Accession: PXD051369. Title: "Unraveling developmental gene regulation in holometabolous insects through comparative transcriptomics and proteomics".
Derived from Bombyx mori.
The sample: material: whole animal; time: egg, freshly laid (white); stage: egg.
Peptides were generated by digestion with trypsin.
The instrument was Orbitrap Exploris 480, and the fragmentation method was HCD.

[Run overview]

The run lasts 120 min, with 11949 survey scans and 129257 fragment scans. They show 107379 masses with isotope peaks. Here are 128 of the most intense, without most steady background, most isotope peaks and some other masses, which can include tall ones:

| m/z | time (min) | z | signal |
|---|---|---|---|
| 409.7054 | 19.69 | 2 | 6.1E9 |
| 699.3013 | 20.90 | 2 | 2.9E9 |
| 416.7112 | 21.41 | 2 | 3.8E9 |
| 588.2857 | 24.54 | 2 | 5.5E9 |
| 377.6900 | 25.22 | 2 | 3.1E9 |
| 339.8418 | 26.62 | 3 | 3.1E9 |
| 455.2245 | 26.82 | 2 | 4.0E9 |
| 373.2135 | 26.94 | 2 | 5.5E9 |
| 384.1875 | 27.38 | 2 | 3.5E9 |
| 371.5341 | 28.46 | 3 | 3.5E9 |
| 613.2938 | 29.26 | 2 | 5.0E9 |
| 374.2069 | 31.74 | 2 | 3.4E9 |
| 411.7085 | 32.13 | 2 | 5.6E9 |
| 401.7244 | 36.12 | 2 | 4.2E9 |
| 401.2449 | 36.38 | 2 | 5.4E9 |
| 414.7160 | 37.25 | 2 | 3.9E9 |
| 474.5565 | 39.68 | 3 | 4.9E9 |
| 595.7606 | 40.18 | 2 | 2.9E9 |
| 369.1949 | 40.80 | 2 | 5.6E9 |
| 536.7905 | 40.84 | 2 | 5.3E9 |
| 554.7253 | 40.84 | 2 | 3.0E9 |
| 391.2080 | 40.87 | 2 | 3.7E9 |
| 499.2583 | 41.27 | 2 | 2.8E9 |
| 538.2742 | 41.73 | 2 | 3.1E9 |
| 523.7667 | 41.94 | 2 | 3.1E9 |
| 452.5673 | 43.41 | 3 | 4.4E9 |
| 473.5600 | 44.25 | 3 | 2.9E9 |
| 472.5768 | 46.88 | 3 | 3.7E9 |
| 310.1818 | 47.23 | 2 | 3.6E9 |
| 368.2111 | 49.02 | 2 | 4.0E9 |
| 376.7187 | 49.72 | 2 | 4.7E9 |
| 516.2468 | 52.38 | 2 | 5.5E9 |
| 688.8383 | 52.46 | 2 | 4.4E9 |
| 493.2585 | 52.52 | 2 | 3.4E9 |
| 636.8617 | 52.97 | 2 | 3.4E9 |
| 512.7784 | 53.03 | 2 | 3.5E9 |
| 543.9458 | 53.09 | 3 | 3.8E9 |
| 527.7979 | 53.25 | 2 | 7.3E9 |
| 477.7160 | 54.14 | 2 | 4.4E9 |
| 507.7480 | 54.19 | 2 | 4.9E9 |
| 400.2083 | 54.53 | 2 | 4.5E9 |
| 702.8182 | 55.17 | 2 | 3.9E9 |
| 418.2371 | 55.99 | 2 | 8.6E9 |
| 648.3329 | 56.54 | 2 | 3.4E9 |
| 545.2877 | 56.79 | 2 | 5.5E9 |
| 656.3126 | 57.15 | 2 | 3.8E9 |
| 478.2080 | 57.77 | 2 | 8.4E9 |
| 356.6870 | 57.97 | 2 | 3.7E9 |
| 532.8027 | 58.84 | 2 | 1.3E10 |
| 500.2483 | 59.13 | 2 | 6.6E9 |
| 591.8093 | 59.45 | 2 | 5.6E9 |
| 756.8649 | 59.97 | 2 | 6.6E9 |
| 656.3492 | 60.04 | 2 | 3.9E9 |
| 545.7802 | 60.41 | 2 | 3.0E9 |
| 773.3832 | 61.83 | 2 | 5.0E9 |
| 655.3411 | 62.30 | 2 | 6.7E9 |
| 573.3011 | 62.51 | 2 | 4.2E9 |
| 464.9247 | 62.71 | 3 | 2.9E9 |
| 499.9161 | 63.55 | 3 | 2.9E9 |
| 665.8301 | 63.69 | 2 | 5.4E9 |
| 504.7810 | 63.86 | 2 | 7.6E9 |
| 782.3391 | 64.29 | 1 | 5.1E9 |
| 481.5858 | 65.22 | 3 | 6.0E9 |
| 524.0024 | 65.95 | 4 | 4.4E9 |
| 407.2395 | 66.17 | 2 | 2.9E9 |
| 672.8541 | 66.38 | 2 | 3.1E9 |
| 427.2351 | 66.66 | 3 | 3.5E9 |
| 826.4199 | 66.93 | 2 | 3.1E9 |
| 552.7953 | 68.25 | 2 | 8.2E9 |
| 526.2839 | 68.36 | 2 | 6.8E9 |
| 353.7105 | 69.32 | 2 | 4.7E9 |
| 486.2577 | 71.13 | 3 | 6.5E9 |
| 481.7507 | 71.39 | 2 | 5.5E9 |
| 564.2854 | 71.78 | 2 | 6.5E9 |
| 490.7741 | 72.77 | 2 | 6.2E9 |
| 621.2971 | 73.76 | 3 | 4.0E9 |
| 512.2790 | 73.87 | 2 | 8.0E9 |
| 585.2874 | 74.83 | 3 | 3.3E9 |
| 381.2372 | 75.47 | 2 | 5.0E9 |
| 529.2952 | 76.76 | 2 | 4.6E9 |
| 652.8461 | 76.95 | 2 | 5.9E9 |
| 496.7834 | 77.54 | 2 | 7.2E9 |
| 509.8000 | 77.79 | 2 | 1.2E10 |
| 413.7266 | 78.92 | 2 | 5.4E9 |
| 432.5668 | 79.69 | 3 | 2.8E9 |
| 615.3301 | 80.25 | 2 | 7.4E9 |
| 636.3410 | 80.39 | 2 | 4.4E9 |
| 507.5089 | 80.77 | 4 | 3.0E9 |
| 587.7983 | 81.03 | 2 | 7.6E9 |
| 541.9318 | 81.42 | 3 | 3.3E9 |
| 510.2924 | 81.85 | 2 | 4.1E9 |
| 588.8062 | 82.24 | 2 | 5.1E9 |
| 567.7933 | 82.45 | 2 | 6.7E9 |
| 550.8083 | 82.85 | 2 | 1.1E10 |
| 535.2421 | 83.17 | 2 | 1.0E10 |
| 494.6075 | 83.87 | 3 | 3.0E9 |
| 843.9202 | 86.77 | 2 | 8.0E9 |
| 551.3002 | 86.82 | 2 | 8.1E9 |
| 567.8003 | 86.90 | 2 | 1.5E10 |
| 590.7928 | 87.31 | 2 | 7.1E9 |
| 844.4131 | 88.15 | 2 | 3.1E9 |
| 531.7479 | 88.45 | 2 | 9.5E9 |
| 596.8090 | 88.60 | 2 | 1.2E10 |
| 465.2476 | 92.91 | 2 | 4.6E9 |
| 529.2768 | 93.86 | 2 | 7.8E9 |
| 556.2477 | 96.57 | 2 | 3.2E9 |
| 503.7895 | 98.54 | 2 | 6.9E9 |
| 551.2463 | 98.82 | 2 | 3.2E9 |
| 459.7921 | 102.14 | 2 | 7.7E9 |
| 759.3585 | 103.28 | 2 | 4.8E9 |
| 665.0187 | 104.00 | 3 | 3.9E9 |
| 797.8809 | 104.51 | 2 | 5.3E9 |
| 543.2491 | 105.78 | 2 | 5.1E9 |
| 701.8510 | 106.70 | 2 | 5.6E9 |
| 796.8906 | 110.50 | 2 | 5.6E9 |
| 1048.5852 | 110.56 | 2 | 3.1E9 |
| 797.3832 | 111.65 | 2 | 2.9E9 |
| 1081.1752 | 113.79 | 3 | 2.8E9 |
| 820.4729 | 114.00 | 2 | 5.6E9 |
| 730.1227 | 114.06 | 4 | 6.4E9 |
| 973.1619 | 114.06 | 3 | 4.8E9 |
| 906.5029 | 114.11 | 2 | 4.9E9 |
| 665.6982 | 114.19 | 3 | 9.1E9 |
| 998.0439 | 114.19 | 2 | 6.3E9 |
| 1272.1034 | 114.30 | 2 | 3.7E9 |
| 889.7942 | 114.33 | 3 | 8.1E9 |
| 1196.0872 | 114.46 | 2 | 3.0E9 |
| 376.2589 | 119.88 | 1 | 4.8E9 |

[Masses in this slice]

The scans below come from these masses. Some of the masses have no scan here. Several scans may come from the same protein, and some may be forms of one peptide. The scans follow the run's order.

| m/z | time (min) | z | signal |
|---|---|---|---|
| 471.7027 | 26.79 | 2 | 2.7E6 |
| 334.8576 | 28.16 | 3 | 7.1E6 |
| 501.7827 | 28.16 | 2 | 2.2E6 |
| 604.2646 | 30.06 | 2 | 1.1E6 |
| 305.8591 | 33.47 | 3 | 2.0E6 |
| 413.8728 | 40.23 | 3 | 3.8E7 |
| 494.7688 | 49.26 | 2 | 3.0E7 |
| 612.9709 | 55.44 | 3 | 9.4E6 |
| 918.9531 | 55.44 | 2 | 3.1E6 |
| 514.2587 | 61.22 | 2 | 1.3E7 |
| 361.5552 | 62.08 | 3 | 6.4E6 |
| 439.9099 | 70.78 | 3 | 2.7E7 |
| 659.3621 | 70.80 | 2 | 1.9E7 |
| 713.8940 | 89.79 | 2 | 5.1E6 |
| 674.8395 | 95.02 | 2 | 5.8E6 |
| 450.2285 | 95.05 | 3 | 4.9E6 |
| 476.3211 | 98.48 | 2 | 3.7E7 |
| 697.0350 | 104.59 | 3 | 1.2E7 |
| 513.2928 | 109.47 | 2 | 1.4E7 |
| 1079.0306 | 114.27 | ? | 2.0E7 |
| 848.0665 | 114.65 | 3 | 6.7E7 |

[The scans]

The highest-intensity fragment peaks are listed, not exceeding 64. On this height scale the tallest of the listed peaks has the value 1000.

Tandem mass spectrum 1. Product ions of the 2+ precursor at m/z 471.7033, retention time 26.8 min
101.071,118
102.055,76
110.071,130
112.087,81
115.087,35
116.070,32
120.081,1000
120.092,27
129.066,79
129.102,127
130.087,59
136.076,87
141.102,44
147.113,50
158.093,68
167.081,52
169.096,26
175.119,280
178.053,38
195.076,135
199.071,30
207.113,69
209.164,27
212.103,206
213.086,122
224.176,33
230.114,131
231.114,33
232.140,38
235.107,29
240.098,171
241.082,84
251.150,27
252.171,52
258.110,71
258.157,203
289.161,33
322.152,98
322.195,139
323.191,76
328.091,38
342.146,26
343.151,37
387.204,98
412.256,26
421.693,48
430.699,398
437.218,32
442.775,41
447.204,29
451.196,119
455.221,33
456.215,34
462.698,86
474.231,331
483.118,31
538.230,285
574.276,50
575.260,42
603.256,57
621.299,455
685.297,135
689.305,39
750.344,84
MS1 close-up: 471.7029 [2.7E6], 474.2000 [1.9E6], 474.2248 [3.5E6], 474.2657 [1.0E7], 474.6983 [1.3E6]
Ion assignments:
- y1 +R, 175.12
- y2 +M(+15.99), 322.15
- y3 +E, 451.20
- y4 +S, 538.23
- y5 +F, 685.30
- y5^2+, 343.15
- b2 +QE, 258.11
- y1-NH3, 158.09
- y2-CH4SO, 258.16
- y4-CH4SO, 474.23
- y5-CH4SO, 621.30
- y6-CH4SO, 750.34
- b2-H2O, 240.10
- b2-NH3, 241.08
- a1, 101.07
- a2, 230.11
- precursor-H2O^2+, 462.70
- immonium E, 102.06
- immonium R-NH3, 112.09
- immonium F, 120.08
Proposed peptides:
  QEFSEM(+15.99)R, probability 0.99

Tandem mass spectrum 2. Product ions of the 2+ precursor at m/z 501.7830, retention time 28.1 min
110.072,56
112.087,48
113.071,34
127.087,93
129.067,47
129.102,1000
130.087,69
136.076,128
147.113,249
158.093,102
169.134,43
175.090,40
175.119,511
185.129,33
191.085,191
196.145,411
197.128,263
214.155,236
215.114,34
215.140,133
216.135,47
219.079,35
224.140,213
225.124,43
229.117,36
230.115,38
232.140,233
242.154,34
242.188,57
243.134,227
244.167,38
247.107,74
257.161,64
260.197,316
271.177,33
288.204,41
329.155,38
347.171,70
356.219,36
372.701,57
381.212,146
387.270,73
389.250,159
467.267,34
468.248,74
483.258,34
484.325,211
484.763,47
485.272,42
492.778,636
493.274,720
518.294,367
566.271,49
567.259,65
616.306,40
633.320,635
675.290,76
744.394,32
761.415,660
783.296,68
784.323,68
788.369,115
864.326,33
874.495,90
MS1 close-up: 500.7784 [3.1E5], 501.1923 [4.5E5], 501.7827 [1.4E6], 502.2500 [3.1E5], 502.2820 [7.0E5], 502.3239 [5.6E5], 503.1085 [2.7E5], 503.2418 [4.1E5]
Ion assignments:
- y1 +R, 175.12
- y2 +I, 288.20
- y3 +T, 389.25
- y4 +E, 518.29
- y5 +D, 633.32
- y6 +K, 761.42
- y6^2+, 381.21
- y7 +L, 874.50
- b4, 485.27
- y1-NH3, 158.09
- y2-NH3, 271.18
- y6-NH3, 744.39
- y6-NH3^2+, 372.70
- b2-H2O, 224.14
- b2-NH3, 225.12
- b4-H2O, 467.27
- b4-NH3, 468.25
- a2, 214.16
- precursor-H2O^2+, 492.78
- precursor-NH3^2+, 493.27
- int. TI-H2O, 197.13
- int. TI, 215.14
- int. LK, 242.19
- immonium R-NH3, 112.09
Proposed peptides:
  QLKDETIR, probability 0.99

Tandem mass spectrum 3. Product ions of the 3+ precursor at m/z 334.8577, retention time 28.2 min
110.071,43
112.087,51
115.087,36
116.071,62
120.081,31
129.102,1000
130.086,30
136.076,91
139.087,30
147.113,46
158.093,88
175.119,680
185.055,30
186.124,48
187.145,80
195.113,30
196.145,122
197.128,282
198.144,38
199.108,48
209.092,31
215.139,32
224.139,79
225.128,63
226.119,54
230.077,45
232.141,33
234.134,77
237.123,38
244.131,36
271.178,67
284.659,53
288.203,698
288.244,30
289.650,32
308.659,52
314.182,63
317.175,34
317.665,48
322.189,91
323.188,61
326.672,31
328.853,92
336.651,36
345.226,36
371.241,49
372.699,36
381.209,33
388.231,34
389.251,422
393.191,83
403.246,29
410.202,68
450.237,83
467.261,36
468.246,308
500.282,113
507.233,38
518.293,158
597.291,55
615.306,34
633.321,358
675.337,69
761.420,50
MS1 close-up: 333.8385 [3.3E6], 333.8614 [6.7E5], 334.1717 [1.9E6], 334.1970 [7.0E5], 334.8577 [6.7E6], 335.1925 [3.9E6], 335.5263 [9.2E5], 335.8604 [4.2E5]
The same neutral mass as scan 2, at another charge and at about the same time. Recurring here: scan 2's y1, y2, y3, y4, y5, y6 and y6^2+.
Ion assignments:
- y1 +R, 175.12
- y2 +I, 288.20
- y3 +T, 389.25
- y4 +E, 518.29
- y5 +D, 633.32
- y6 +K, 761.42
- y6^2+, 381.21
- y1-NH3, 158.09
- y2-NH3, 271.18
- y3-H2O, 371.24
- y3-H2O^2+, 186.12
- y4-H2O, 500.28
- y5-H2O, 615.31
- y6-NH3^2+, 372.70
- b2-H2O, 224.14
- b4-H2O, 467.26
- b4-NH3, 468.25
- b4-H2O^2+, 234.13
- b5-NH3, 597.29
- precursor-H2O^3+, 328.85
- int. TI-CO, 187.15
- int. TI-H2O, 197.13
- int. TI, 215.14
- int. KD, 244.13
- immonium R-NH3, 112.09
Proposed peptides:
  QLKDETIR, probability 0.99

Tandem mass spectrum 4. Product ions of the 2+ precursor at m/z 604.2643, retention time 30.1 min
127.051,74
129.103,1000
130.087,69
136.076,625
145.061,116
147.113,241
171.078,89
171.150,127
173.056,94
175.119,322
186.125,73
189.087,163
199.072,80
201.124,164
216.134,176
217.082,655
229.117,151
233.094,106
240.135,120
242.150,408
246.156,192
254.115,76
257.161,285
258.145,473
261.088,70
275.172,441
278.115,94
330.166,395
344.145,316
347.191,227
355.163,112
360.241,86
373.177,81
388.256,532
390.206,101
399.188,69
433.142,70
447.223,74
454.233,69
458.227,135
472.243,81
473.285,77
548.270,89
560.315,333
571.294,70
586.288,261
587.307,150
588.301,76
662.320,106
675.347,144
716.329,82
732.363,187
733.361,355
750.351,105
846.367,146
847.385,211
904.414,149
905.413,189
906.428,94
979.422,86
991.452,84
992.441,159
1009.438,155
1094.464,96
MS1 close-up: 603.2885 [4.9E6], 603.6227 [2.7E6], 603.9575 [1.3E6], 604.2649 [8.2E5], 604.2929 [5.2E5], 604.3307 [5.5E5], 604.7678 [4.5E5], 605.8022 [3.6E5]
Ion assignments:
- y3 +KQD, 390.21
- y4 +G, 447.22
- y5 +T, 548.27
- y6 +N, 662.32
- y7 +A, 733.36
- y9 +DM, 979.42
- y10 +D, 1094.46
- b2 +ID, 229.12
- b3 +D, 344.15
- y3-NH3, 373.18
- y7-NH3, 716.33
- y8-H2O, 846.37
- a2, 201.12
Proposed peptides:
  IDDMANTGKQD, probability 0.90

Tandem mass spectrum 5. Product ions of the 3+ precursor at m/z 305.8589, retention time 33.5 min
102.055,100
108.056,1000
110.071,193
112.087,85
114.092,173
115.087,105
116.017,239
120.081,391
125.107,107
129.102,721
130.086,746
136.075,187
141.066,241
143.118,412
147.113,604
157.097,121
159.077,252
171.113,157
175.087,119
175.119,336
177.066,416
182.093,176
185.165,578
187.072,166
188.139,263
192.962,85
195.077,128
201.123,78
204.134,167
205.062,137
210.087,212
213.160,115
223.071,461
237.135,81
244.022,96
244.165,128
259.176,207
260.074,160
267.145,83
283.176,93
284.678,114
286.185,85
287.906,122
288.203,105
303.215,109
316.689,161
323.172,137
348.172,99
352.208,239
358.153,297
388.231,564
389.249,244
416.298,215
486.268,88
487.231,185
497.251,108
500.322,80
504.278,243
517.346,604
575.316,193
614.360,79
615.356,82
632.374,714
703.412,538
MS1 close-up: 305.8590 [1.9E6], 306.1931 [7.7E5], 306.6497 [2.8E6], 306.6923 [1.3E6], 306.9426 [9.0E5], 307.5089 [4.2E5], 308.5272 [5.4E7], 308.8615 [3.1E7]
Ion assignments:
- y1 +K, 147.11
- y2 +R, 303.22
- y3 +I, 416.30
- y4 +T, 517.35
- y4^2+, 259.18
- y5 +D, 632.37
- y5^2+, 316.69
- y6 +A, 703.41
- y6^2+, 352.21
- b2 +LV, 213.16
- y1-H2O, 129.10
- y1-NH3, 130.09
- y2-NH3, 286.19
- y4-NH3, 500.32
- y5-H2O, 614.36
- a2, 185.17
- int. DTIR, 486.27
- immonium R-NH3, 112.09
Proposed peptides:
  LVADTIRK, probability 0.99

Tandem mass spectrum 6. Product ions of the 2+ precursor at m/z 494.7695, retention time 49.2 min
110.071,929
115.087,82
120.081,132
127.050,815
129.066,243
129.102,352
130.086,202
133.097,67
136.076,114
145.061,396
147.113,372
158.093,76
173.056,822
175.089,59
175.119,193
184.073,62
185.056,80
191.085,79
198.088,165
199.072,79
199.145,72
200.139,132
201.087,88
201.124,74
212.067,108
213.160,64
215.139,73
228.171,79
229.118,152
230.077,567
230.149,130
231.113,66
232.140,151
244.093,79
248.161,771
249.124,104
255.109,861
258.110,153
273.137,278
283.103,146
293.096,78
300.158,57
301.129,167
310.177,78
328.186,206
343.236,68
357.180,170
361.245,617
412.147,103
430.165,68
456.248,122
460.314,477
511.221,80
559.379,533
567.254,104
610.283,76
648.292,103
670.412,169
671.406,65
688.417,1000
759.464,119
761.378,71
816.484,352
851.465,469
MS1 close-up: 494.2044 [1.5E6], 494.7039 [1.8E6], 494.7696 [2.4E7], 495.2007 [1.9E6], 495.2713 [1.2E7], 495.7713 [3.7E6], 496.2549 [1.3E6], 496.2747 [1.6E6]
Ion assignments:
- y1 +K, 147.11
- y2 +T, 248.16
- y3 +L, 361.25
- y4 +V, 460.31
- y5 +V, 559.38
- y7 +AE, 759.46
- y8 +G, 816.48
- b2 +GD, 173.06
- b3 +G, 230.08
- y1-H2O, 129.10
- y1-NH3, 130.09
- y2-H2O, 230.15
- y3-H2O, 343.24
- y6-H2O, 670.41
- b3-H2O, 212.07
- b4-H2O, 283.10
- b5-H2O, 412.15
- b6-H2O, 511.22
- b7-H2O, 610.28
- a2, 145.06
- int. GA, 129.07
- int. VV, 199.15
- int. AE, 201.09
- int. EV-CO, 201.12
- int. VL, 213.16
- int. LT, 215.14
- int. EV, 229.12
- int. DGA, 244.09
- int. GAE, 258.11
- int. AEV, 300.16
- int. EVV-H2O, 310.18
- int. EVV, 328.19
- int. GAEV, 357.18
Proposed peptides:
  GDGAEVVLTK, probability 0.99

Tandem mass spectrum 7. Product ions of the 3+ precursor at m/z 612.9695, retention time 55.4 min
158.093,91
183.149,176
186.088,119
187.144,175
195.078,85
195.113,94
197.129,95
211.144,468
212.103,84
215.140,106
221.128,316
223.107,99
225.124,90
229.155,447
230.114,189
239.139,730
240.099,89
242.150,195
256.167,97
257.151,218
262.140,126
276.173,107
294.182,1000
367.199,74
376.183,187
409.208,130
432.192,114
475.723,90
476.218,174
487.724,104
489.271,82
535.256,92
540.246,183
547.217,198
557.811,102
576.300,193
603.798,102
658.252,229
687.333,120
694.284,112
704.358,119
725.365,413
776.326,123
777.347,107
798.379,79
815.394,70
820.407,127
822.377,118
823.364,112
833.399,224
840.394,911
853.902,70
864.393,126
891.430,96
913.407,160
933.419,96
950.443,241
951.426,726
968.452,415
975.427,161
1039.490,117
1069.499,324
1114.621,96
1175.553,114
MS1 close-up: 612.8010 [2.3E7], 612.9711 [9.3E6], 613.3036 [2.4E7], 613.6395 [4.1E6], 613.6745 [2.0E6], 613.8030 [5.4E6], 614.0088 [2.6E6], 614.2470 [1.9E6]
Ion assignments:
- y2 +DK, 262.14
- y3 +N, 376.18
- y4 +L, 489.27
- y5 +S, 576.30
- y6 +Q, 704.36
- y7 +E, 833.40
- y10 +DNI, 1175.55
- y13^2+ +EYK, 798.38
- b2 +LQ, 242.15
- b7, 891.43
- y6-NH3, 687.33
- y7-H2O, 815.39
- y14-NH3^2+, 853.90
- b2-NH3, 225.12
Proposed peptides:
  LQEYKDNIEQSLNDK, probability 0.90

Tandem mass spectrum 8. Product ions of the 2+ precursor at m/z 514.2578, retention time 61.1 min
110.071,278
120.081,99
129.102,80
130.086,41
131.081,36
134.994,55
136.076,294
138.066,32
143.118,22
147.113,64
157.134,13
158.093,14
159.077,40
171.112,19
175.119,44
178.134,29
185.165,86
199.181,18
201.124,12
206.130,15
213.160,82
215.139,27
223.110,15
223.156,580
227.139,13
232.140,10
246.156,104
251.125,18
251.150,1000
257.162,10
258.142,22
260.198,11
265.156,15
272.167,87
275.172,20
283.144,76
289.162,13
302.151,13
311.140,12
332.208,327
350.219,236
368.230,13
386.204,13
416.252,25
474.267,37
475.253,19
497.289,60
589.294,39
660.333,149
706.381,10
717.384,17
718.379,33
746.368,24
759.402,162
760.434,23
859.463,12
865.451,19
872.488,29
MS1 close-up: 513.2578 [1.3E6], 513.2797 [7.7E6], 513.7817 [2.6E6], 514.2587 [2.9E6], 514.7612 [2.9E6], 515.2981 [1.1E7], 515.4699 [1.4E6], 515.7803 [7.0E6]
Ion assignments:
- y1 +K, 147.11
- y2 +Q, 275.17
- y4 +AE, 475.25
- y6 +EL, 717.38
- b2 +YF, 311.14
- y1-H2O, 129.10
- y1-NH3, 130.09
- y2-H2O, 257.16
- y2-NH3, 258.14
- y3-H2O, 386.20
- a2, 283.14
- immonium F, 120.08
- immonium Y, 136.08
Proposed peptides:
  YFELAEQK, probability 0.90

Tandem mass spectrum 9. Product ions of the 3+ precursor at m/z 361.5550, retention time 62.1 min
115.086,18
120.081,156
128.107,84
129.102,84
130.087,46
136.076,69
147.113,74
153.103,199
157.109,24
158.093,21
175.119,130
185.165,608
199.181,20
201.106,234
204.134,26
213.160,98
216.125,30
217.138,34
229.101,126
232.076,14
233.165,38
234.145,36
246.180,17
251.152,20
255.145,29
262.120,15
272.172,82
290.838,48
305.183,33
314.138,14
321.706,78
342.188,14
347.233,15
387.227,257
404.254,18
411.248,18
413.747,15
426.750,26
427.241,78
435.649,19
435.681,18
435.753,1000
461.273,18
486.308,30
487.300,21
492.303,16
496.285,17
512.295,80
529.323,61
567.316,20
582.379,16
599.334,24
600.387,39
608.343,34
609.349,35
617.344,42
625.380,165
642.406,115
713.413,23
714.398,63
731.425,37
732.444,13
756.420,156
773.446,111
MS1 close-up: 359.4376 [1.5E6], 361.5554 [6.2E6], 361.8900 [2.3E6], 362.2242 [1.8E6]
Ion assignments:
- y1 +R, 175.12
- y2 +P, 272.17
- y4 +TR, 529.32
- y5 +L, 642.41
- y5^2+, 321.71
- y6 +M, 773.45
- y6^2+, 387.23
- y7^2+ +P, 435.75
- y7^3+, 290.84
- b2 +VI, 213.16
- y1-H2O, 157.11
- y1-NH3, 158.09
- y2-NH3, 255.15
- y3-NH3, 411.25
- y4-NH3, 512.30
- y5-NH3, 625.38
- y6-NH3, 756.42
- y7-H2O^2+, 426.75
- y7-NH3^2+, 427.24
- a2, 185.17
- int. PM-CO, 201.11
- int. PM, 229.10
- int. IPM, 342.19
- int. PMLTR, 599.33
Proposed peptides:
  VIPMLTRPR, probability 0.99

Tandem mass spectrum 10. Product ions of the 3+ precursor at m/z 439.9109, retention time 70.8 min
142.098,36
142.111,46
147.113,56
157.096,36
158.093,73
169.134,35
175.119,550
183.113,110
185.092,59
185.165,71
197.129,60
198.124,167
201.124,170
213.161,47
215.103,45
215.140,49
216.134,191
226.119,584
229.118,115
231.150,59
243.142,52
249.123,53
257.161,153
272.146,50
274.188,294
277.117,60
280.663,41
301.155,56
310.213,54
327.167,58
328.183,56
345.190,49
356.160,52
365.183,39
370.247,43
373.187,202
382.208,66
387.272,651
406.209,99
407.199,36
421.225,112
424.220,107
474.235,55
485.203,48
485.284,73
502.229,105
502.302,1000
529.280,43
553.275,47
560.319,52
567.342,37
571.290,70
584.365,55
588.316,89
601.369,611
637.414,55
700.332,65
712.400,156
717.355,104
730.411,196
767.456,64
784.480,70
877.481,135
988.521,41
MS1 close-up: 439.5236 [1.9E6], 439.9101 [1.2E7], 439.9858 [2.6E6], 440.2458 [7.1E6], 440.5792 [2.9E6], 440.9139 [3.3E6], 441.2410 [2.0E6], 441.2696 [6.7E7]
Ion assignments:
- y1 +R, 175.12
- y2 +V, 274.19
- y3 +L, 387.27
- y4 +D, 502.30
- y5 +V, 601.37
- y6 +E, 730.41
- y7 +F, 877.48
- b2 +SK, 216.13
- b3^2+ +P, 157.10
- b5 +QF, 588.32
- b6 +E, 717.36
- y1-NH3, 158.09
- y2-NH3, 257.16
- y3-NH3, 370.25
- y4-NH3^2+, 243.14
- y6-H2O, 712.40
- y8-NH3, 988.52
- b2-H2O, 198.12
- b4-NH3, 424.22
- b5-NH3, 571.29
- b6-NH3, 700.33
- a5, 560.32
- int. LV-CO, 185.17
- int. EV-CO, 201.12
- int. LV, 213.16
- int. VD, 215.10
- int. PQ, 226.12
- int. EV, 229.12
- int. FE-CO, 249.12
- int. FE, 277.12
- int. PQF, 373.19
- int. PQFE, 502.23
Proposed peptides:
  SKPQFEVDLVR, probability 0.99

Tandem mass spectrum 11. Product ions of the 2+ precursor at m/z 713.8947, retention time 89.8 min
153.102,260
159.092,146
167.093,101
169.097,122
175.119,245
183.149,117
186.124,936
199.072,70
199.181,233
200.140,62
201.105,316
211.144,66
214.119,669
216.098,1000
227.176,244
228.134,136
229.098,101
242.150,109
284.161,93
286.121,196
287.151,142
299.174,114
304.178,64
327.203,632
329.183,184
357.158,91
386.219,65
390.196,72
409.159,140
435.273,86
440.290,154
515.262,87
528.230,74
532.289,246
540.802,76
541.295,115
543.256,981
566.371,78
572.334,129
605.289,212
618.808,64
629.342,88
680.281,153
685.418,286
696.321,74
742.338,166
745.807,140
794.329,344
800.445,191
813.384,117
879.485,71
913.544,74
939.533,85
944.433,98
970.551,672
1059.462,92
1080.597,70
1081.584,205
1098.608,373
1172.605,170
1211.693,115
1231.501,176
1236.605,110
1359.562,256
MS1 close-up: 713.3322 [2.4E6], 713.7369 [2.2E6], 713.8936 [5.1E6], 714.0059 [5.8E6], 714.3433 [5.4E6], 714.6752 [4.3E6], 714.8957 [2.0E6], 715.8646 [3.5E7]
Ion assignments:
- y1 +R, 175.12
- y3 +FI, 435.27
- y4 +H, 572.33
- y5 +I, 685.42
- y6 +D, 800.45
- y8 +GL, 970.55
- y9 +Q, 1098.61
- y10 +I, 1211.69
- b2 +TN, 216.10
- b3 +I, 329.18
- y9-H2O, 1080.60
- y9-NH3, 1081.58
- y9-H2O^2+, 540.80
- y9-NH3^2+, 541.30
- b2-NH3, 199.07
- int. IQG, 299.17
Proposed peptides:
  TNIQGLDIHFIR, probability 0.99
Probable second peptide in the scan: NVLLLPMGAGDDMAHSQNEK/3 at m/z 714.01, with b2 214.12, b3 327.20, b4 440.29, y5 605.29, y7 813.38, y8 944.43, y9 1059.46, y11 1231.50, y13 1359.56

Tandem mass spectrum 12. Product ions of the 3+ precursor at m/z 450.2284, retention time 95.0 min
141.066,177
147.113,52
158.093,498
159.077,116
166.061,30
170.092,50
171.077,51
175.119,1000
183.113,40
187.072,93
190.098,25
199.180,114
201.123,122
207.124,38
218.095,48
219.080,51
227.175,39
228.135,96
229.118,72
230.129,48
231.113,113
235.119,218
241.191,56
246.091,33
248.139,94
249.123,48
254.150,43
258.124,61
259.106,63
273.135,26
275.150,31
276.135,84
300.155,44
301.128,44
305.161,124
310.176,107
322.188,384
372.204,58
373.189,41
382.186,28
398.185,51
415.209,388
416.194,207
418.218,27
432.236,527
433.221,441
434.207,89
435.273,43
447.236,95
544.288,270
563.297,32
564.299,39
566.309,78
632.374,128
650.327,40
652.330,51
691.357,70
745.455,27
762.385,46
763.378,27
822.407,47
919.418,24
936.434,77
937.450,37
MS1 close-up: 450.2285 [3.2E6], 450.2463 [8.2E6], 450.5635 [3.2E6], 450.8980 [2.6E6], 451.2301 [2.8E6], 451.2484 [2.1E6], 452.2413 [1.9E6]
Ion assignments:
- y1 +K, 147.11
- y2 +Y, 310.18
- y3 +H, 447.24
- y4 +P, 544.29
- y5 +F, 691.36
- y6 +M, 822.41
- y7 +N, 936.43
- b2 +AD, 187.07
- b3 +L, 300.16
- y7-NH3, 919.42
- a2, 159.08
Proposed peptides:
  ADLLNMFPHYK, probability 0.90

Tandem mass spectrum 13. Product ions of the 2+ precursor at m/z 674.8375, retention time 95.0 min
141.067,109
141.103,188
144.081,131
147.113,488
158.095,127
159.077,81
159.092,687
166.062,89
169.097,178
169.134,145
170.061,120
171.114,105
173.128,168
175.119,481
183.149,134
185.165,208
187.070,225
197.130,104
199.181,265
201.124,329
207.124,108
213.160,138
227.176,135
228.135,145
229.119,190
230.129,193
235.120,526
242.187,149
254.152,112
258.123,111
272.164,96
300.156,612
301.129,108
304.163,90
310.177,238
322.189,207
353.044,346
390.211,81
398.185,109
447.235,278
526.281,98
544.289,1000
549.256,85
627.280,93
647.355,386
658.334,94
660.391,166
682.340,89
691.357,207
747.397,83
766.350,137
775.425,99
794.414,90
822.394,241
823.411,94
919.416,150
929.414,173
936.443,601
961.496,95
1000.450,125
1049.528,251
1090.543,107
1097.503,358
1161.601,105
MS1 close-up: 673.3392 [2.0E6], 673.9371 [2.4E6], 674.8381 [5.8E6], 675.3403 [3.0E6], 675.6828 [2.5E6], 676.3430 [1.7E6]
The same neutral mass as scan 12, in a different charge state and at about the same time. Shared peaks include that scan's b3, y1, y2, y3, y4, y5, y6 and y7.
Ion assignments:
- y1 +K, 147.11
- y2 +Y, 310.18
- y3 +H, 447.24
- y4 +P, 544.29
- y5 +F, 691.36
- y6 +M, 822.39
- y7 +N, 936.44
- y8 +L, 1049.53
- b2 +AD, 187.07
- b3 +L, 300.16
- y4-H2O, 526.28
- y7-NH3, 919.42
- a2, 159.08
- a3, 272.16
- int. PHY, 398.19
Proposed peptides:
  ADLLNMFPHYK, probability 0.99
Probable second peptide in the scan: TVQNAVITVPAYFNDSQR/3 at m/z 675.01, with y1 175.12, b2 201.12, y3 390.21, y6 766.35, y7 929.41, y8 1000.45, y9 1097.50

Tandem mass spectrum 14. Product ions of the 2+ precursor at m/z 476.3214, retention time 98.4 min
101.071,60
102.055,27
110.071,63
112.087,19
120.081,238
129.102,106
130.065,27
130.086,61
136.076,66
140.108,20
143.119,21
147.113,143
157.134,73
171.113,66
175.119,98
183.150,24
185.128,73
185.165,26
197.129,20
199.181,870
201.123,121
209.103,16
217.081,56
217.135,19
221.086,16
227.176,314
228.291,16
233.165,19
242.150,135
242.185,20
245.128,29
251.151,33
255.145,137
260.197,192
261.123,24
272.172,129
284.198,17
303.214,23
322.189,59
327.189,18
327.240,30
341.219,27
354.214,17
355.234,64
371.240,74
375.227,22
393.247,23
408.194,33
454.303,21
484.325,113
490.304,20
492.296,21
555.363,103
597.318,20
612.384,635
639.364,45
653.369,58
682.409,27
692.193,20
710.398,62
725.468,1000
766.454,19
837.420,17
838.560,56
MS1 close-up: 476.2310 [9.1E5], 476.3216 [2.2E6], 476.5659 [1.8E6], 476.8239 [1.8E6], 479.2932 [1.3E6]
Ion assignments:
- y1 +R, 175.12
- y2 +P, 272.17
- y3 +V, 371.24
- y4 +L, 484.33
- y5 +A, 555.36
- y6 +G, 612.38
- y7 +L, 725.47
- y8 +I, 838.56
- b2 +LI, 227.18
- y2-NH3, 255.15
- y3-NH3, 354.21
- a2, 199.18
- int. LG-CO, 143.12
- int. AL-CO, 157.13
- int. LG, 171.11
- int. AL, 185.13
- int. VP, 197.13
- int. LGA, 242.15
- int. ILG, 284.20
- int. GALV, 341.22
- int. ILGA, 355.23
- immonium R-NH3, 112.09
Proposed peptides:
  LILGALVPR, probability 0.99

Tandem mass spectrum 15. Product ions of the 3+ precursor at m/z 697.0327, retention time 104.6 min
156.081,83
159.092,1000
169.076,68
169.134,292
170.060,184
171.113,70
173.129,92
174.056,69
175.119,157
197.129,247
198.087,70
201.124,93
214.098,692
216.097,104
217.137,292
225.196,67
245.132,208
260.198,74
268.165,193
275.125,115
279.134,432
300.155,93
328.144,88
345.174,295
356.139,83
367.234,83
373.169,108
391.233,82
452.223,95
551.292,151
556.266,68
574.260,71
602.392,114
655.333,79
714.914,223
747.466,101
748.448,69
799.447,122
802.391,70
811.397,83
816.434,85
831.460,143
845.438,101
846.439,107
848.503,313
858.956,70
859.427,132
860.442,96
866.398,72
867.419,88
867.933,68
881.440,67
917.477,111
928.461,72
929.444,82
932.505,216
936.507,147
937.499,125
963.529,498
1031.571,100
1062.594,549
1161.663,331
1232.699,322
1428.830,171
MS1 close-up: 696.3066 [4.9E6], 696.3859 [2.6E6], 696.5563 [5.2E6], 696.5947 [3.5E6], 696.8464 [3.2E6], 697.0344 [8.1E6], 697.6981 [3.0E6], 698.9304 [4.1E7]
Ion assignments:
- y3 +PFK, 391.23
- y6 +SIR, 747.47
- y7 +T, 848.50
- y8 +D, 963.53
- y9 +V, 1062.59
- y10 +V, 1161.66
- y11 +A, 1232.70
- y13 +PV, 1428.83
- y13^2+, 714.91
- y17^2+, 858.96
- b2 +WW, 373.17
- y7-NH3, 831.46
- a2, 345.17
- int. PVA, 268.17
- int. PVAV, 367.23
- immonium W, 159.09
Proposed peptides:
  WWGSGSPVAVVDTSIRPFK, probability 0.99

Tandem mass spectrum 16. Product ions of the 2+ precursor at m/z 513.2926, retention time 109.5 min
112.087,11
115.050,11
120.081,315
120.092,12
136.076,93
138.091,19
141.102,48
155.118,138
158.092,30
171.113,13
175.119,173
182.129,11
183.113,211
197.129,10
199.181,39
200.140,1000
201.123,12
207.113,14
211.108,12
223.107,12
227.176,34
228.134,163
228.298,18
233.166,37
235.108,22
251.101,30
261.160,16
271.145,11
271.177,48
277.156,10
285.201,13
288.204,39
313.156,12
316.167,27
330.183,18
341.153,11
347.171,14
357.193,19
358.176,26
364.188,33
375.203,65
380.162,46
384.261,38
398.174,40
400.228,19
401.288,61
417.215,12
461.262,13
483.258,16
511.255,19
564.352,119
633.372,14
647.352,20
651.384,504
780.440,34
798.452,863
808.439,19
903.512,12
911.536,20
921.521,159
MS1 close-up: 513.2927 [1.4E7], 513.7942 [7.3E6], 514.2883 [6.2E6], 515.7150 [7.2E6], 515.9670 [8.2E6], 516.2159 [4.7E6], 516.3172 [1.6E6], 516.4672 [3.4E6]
Ion assignments:
- y1 +R, 175.12
- y2 +L, 288.20
- y3 +L, 401.29
- y4 +Y, 564.35
- y5 +S, 651.38
- y6 +F, 798.45
- y7 +L, 911.54
- b2 +NL, 228.13
- b3 +F, 375.20
- y1-NH3, 158.09
- y2-NH3, 271.18
- y3-NH3, 384.26
- y5-H2O, 633.37
- y6-H2O, 780.44
- b2-NH3, 211.11
- b3-H2O, 357.19
- b3-NH3, 358.18
- a2, 200.14
- int. LL-CO, 199.18
- int. FS-CO, 207.11
- int. SY-CO, 223.11
- int. LL, 227.18
- int. LF-CO, 233.17
- int. FS, 235.11
- int. SY, 251.10
- int. LF, 261.16
- int. YL, 277.16
- int. SYL, 364.19
- int. FSY-H2O, 380.16
- int. FSY, 398.17
- int. LFSY, 511.26
- immonium R-NH3, 112.09
- immonium F, 120.08
- immonium Y, 136.08
Proposed peptides:
  NLFSYLLR, probability 0.99

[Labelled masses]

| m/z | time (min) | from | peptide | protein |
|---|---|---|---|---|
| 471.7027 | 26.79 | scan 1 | QEFSEM(+15.99)R | Mitochondrial matrix protein p33 (Q2F5P6) |
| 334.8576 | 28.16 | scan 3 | QLKDETIR | Mitochondrial matrix protein p33 (Q2F5P6) |
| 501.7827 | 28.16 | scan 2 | QLKDETIR | Mitochondrial matrix protein p33 (Q2F5P6) |
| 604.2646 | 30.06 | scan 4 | IDDMANTGKQD | a variant or close relative of Receptor expression-enhancing protein (Q2F5K7) |
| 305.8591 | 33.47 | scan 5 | LVADTIRK | Receptor expression-enhancing protein (Q2F5K7) |
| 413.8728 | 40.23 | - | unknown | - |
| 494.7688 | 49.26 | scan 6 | GDGAEVVLTK | Mitochondrial matrix protein p33 (Q2F5P6) |
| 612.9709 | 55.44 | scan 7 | LQEYKDNIEQSLNDK | Receptor expression-enhancing protein (Q2F5K7) |
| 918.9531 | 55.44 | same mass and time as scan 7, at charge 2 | LQEYKDNIEQSLNDK | Receptor expression-enhancing protein (Q2F5K7) |
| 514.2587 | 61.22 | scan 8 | YFELAEQK | Receptor expression-enhancing protein (Q2F5K7) |
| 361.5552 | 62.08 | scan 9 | VIPMLTRPR | jheh-lp1 |
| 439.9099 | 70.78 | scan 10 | SKPQFEVDLVR | Mitochondrial matrix protein p33 (Q2F5P6) |
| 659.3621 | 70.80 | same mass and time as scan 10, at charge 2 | SKPQFEVDLVR | Mitochondrial matrix protein p33 (Q2F5P6) |
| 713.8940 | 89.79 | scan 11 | TNIQGLDIHFIR | jheh-lp1 |
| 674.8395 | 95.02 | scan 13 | ADLLNMFPHYK | jheh-lp1 |
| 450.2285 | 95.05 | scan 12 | ADLLNMFPHYK | jheh-lp1 |
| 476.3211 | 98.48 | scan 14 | LILGALVPR | jheh-lp1 |
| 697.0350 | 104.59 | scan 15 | WWGSGSPVAVVDTSIRPFK | jheh-lp1 |
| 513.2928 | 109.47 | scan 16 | NLFSYLLR | jheh-lp1 |
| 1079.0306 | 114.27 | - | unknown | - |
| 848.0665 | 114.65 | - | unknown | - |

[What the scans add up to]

- Scans 1, 2, 3, 6 and 10: 4 peptides of Mitochondrial matrix protein p33 (692953, Q2F5P6). These scans cover residues 128-145 and 168-185 of its 287 residues.
- Scans 4, 5, 7 and 8: 4 peptides of Receptor expression-enhancing protein (693111, Q2F5K7) or of its close relatives.
- Scans 9, 11, 12, 13, 14, 15 and 16: 6 peptides of Epoxide hydrolase (jheh-lp1, C6KWM5). These scans cover residues 35-53, 109-131, 160-168, 259-267 and 283-290 of its 460 residues.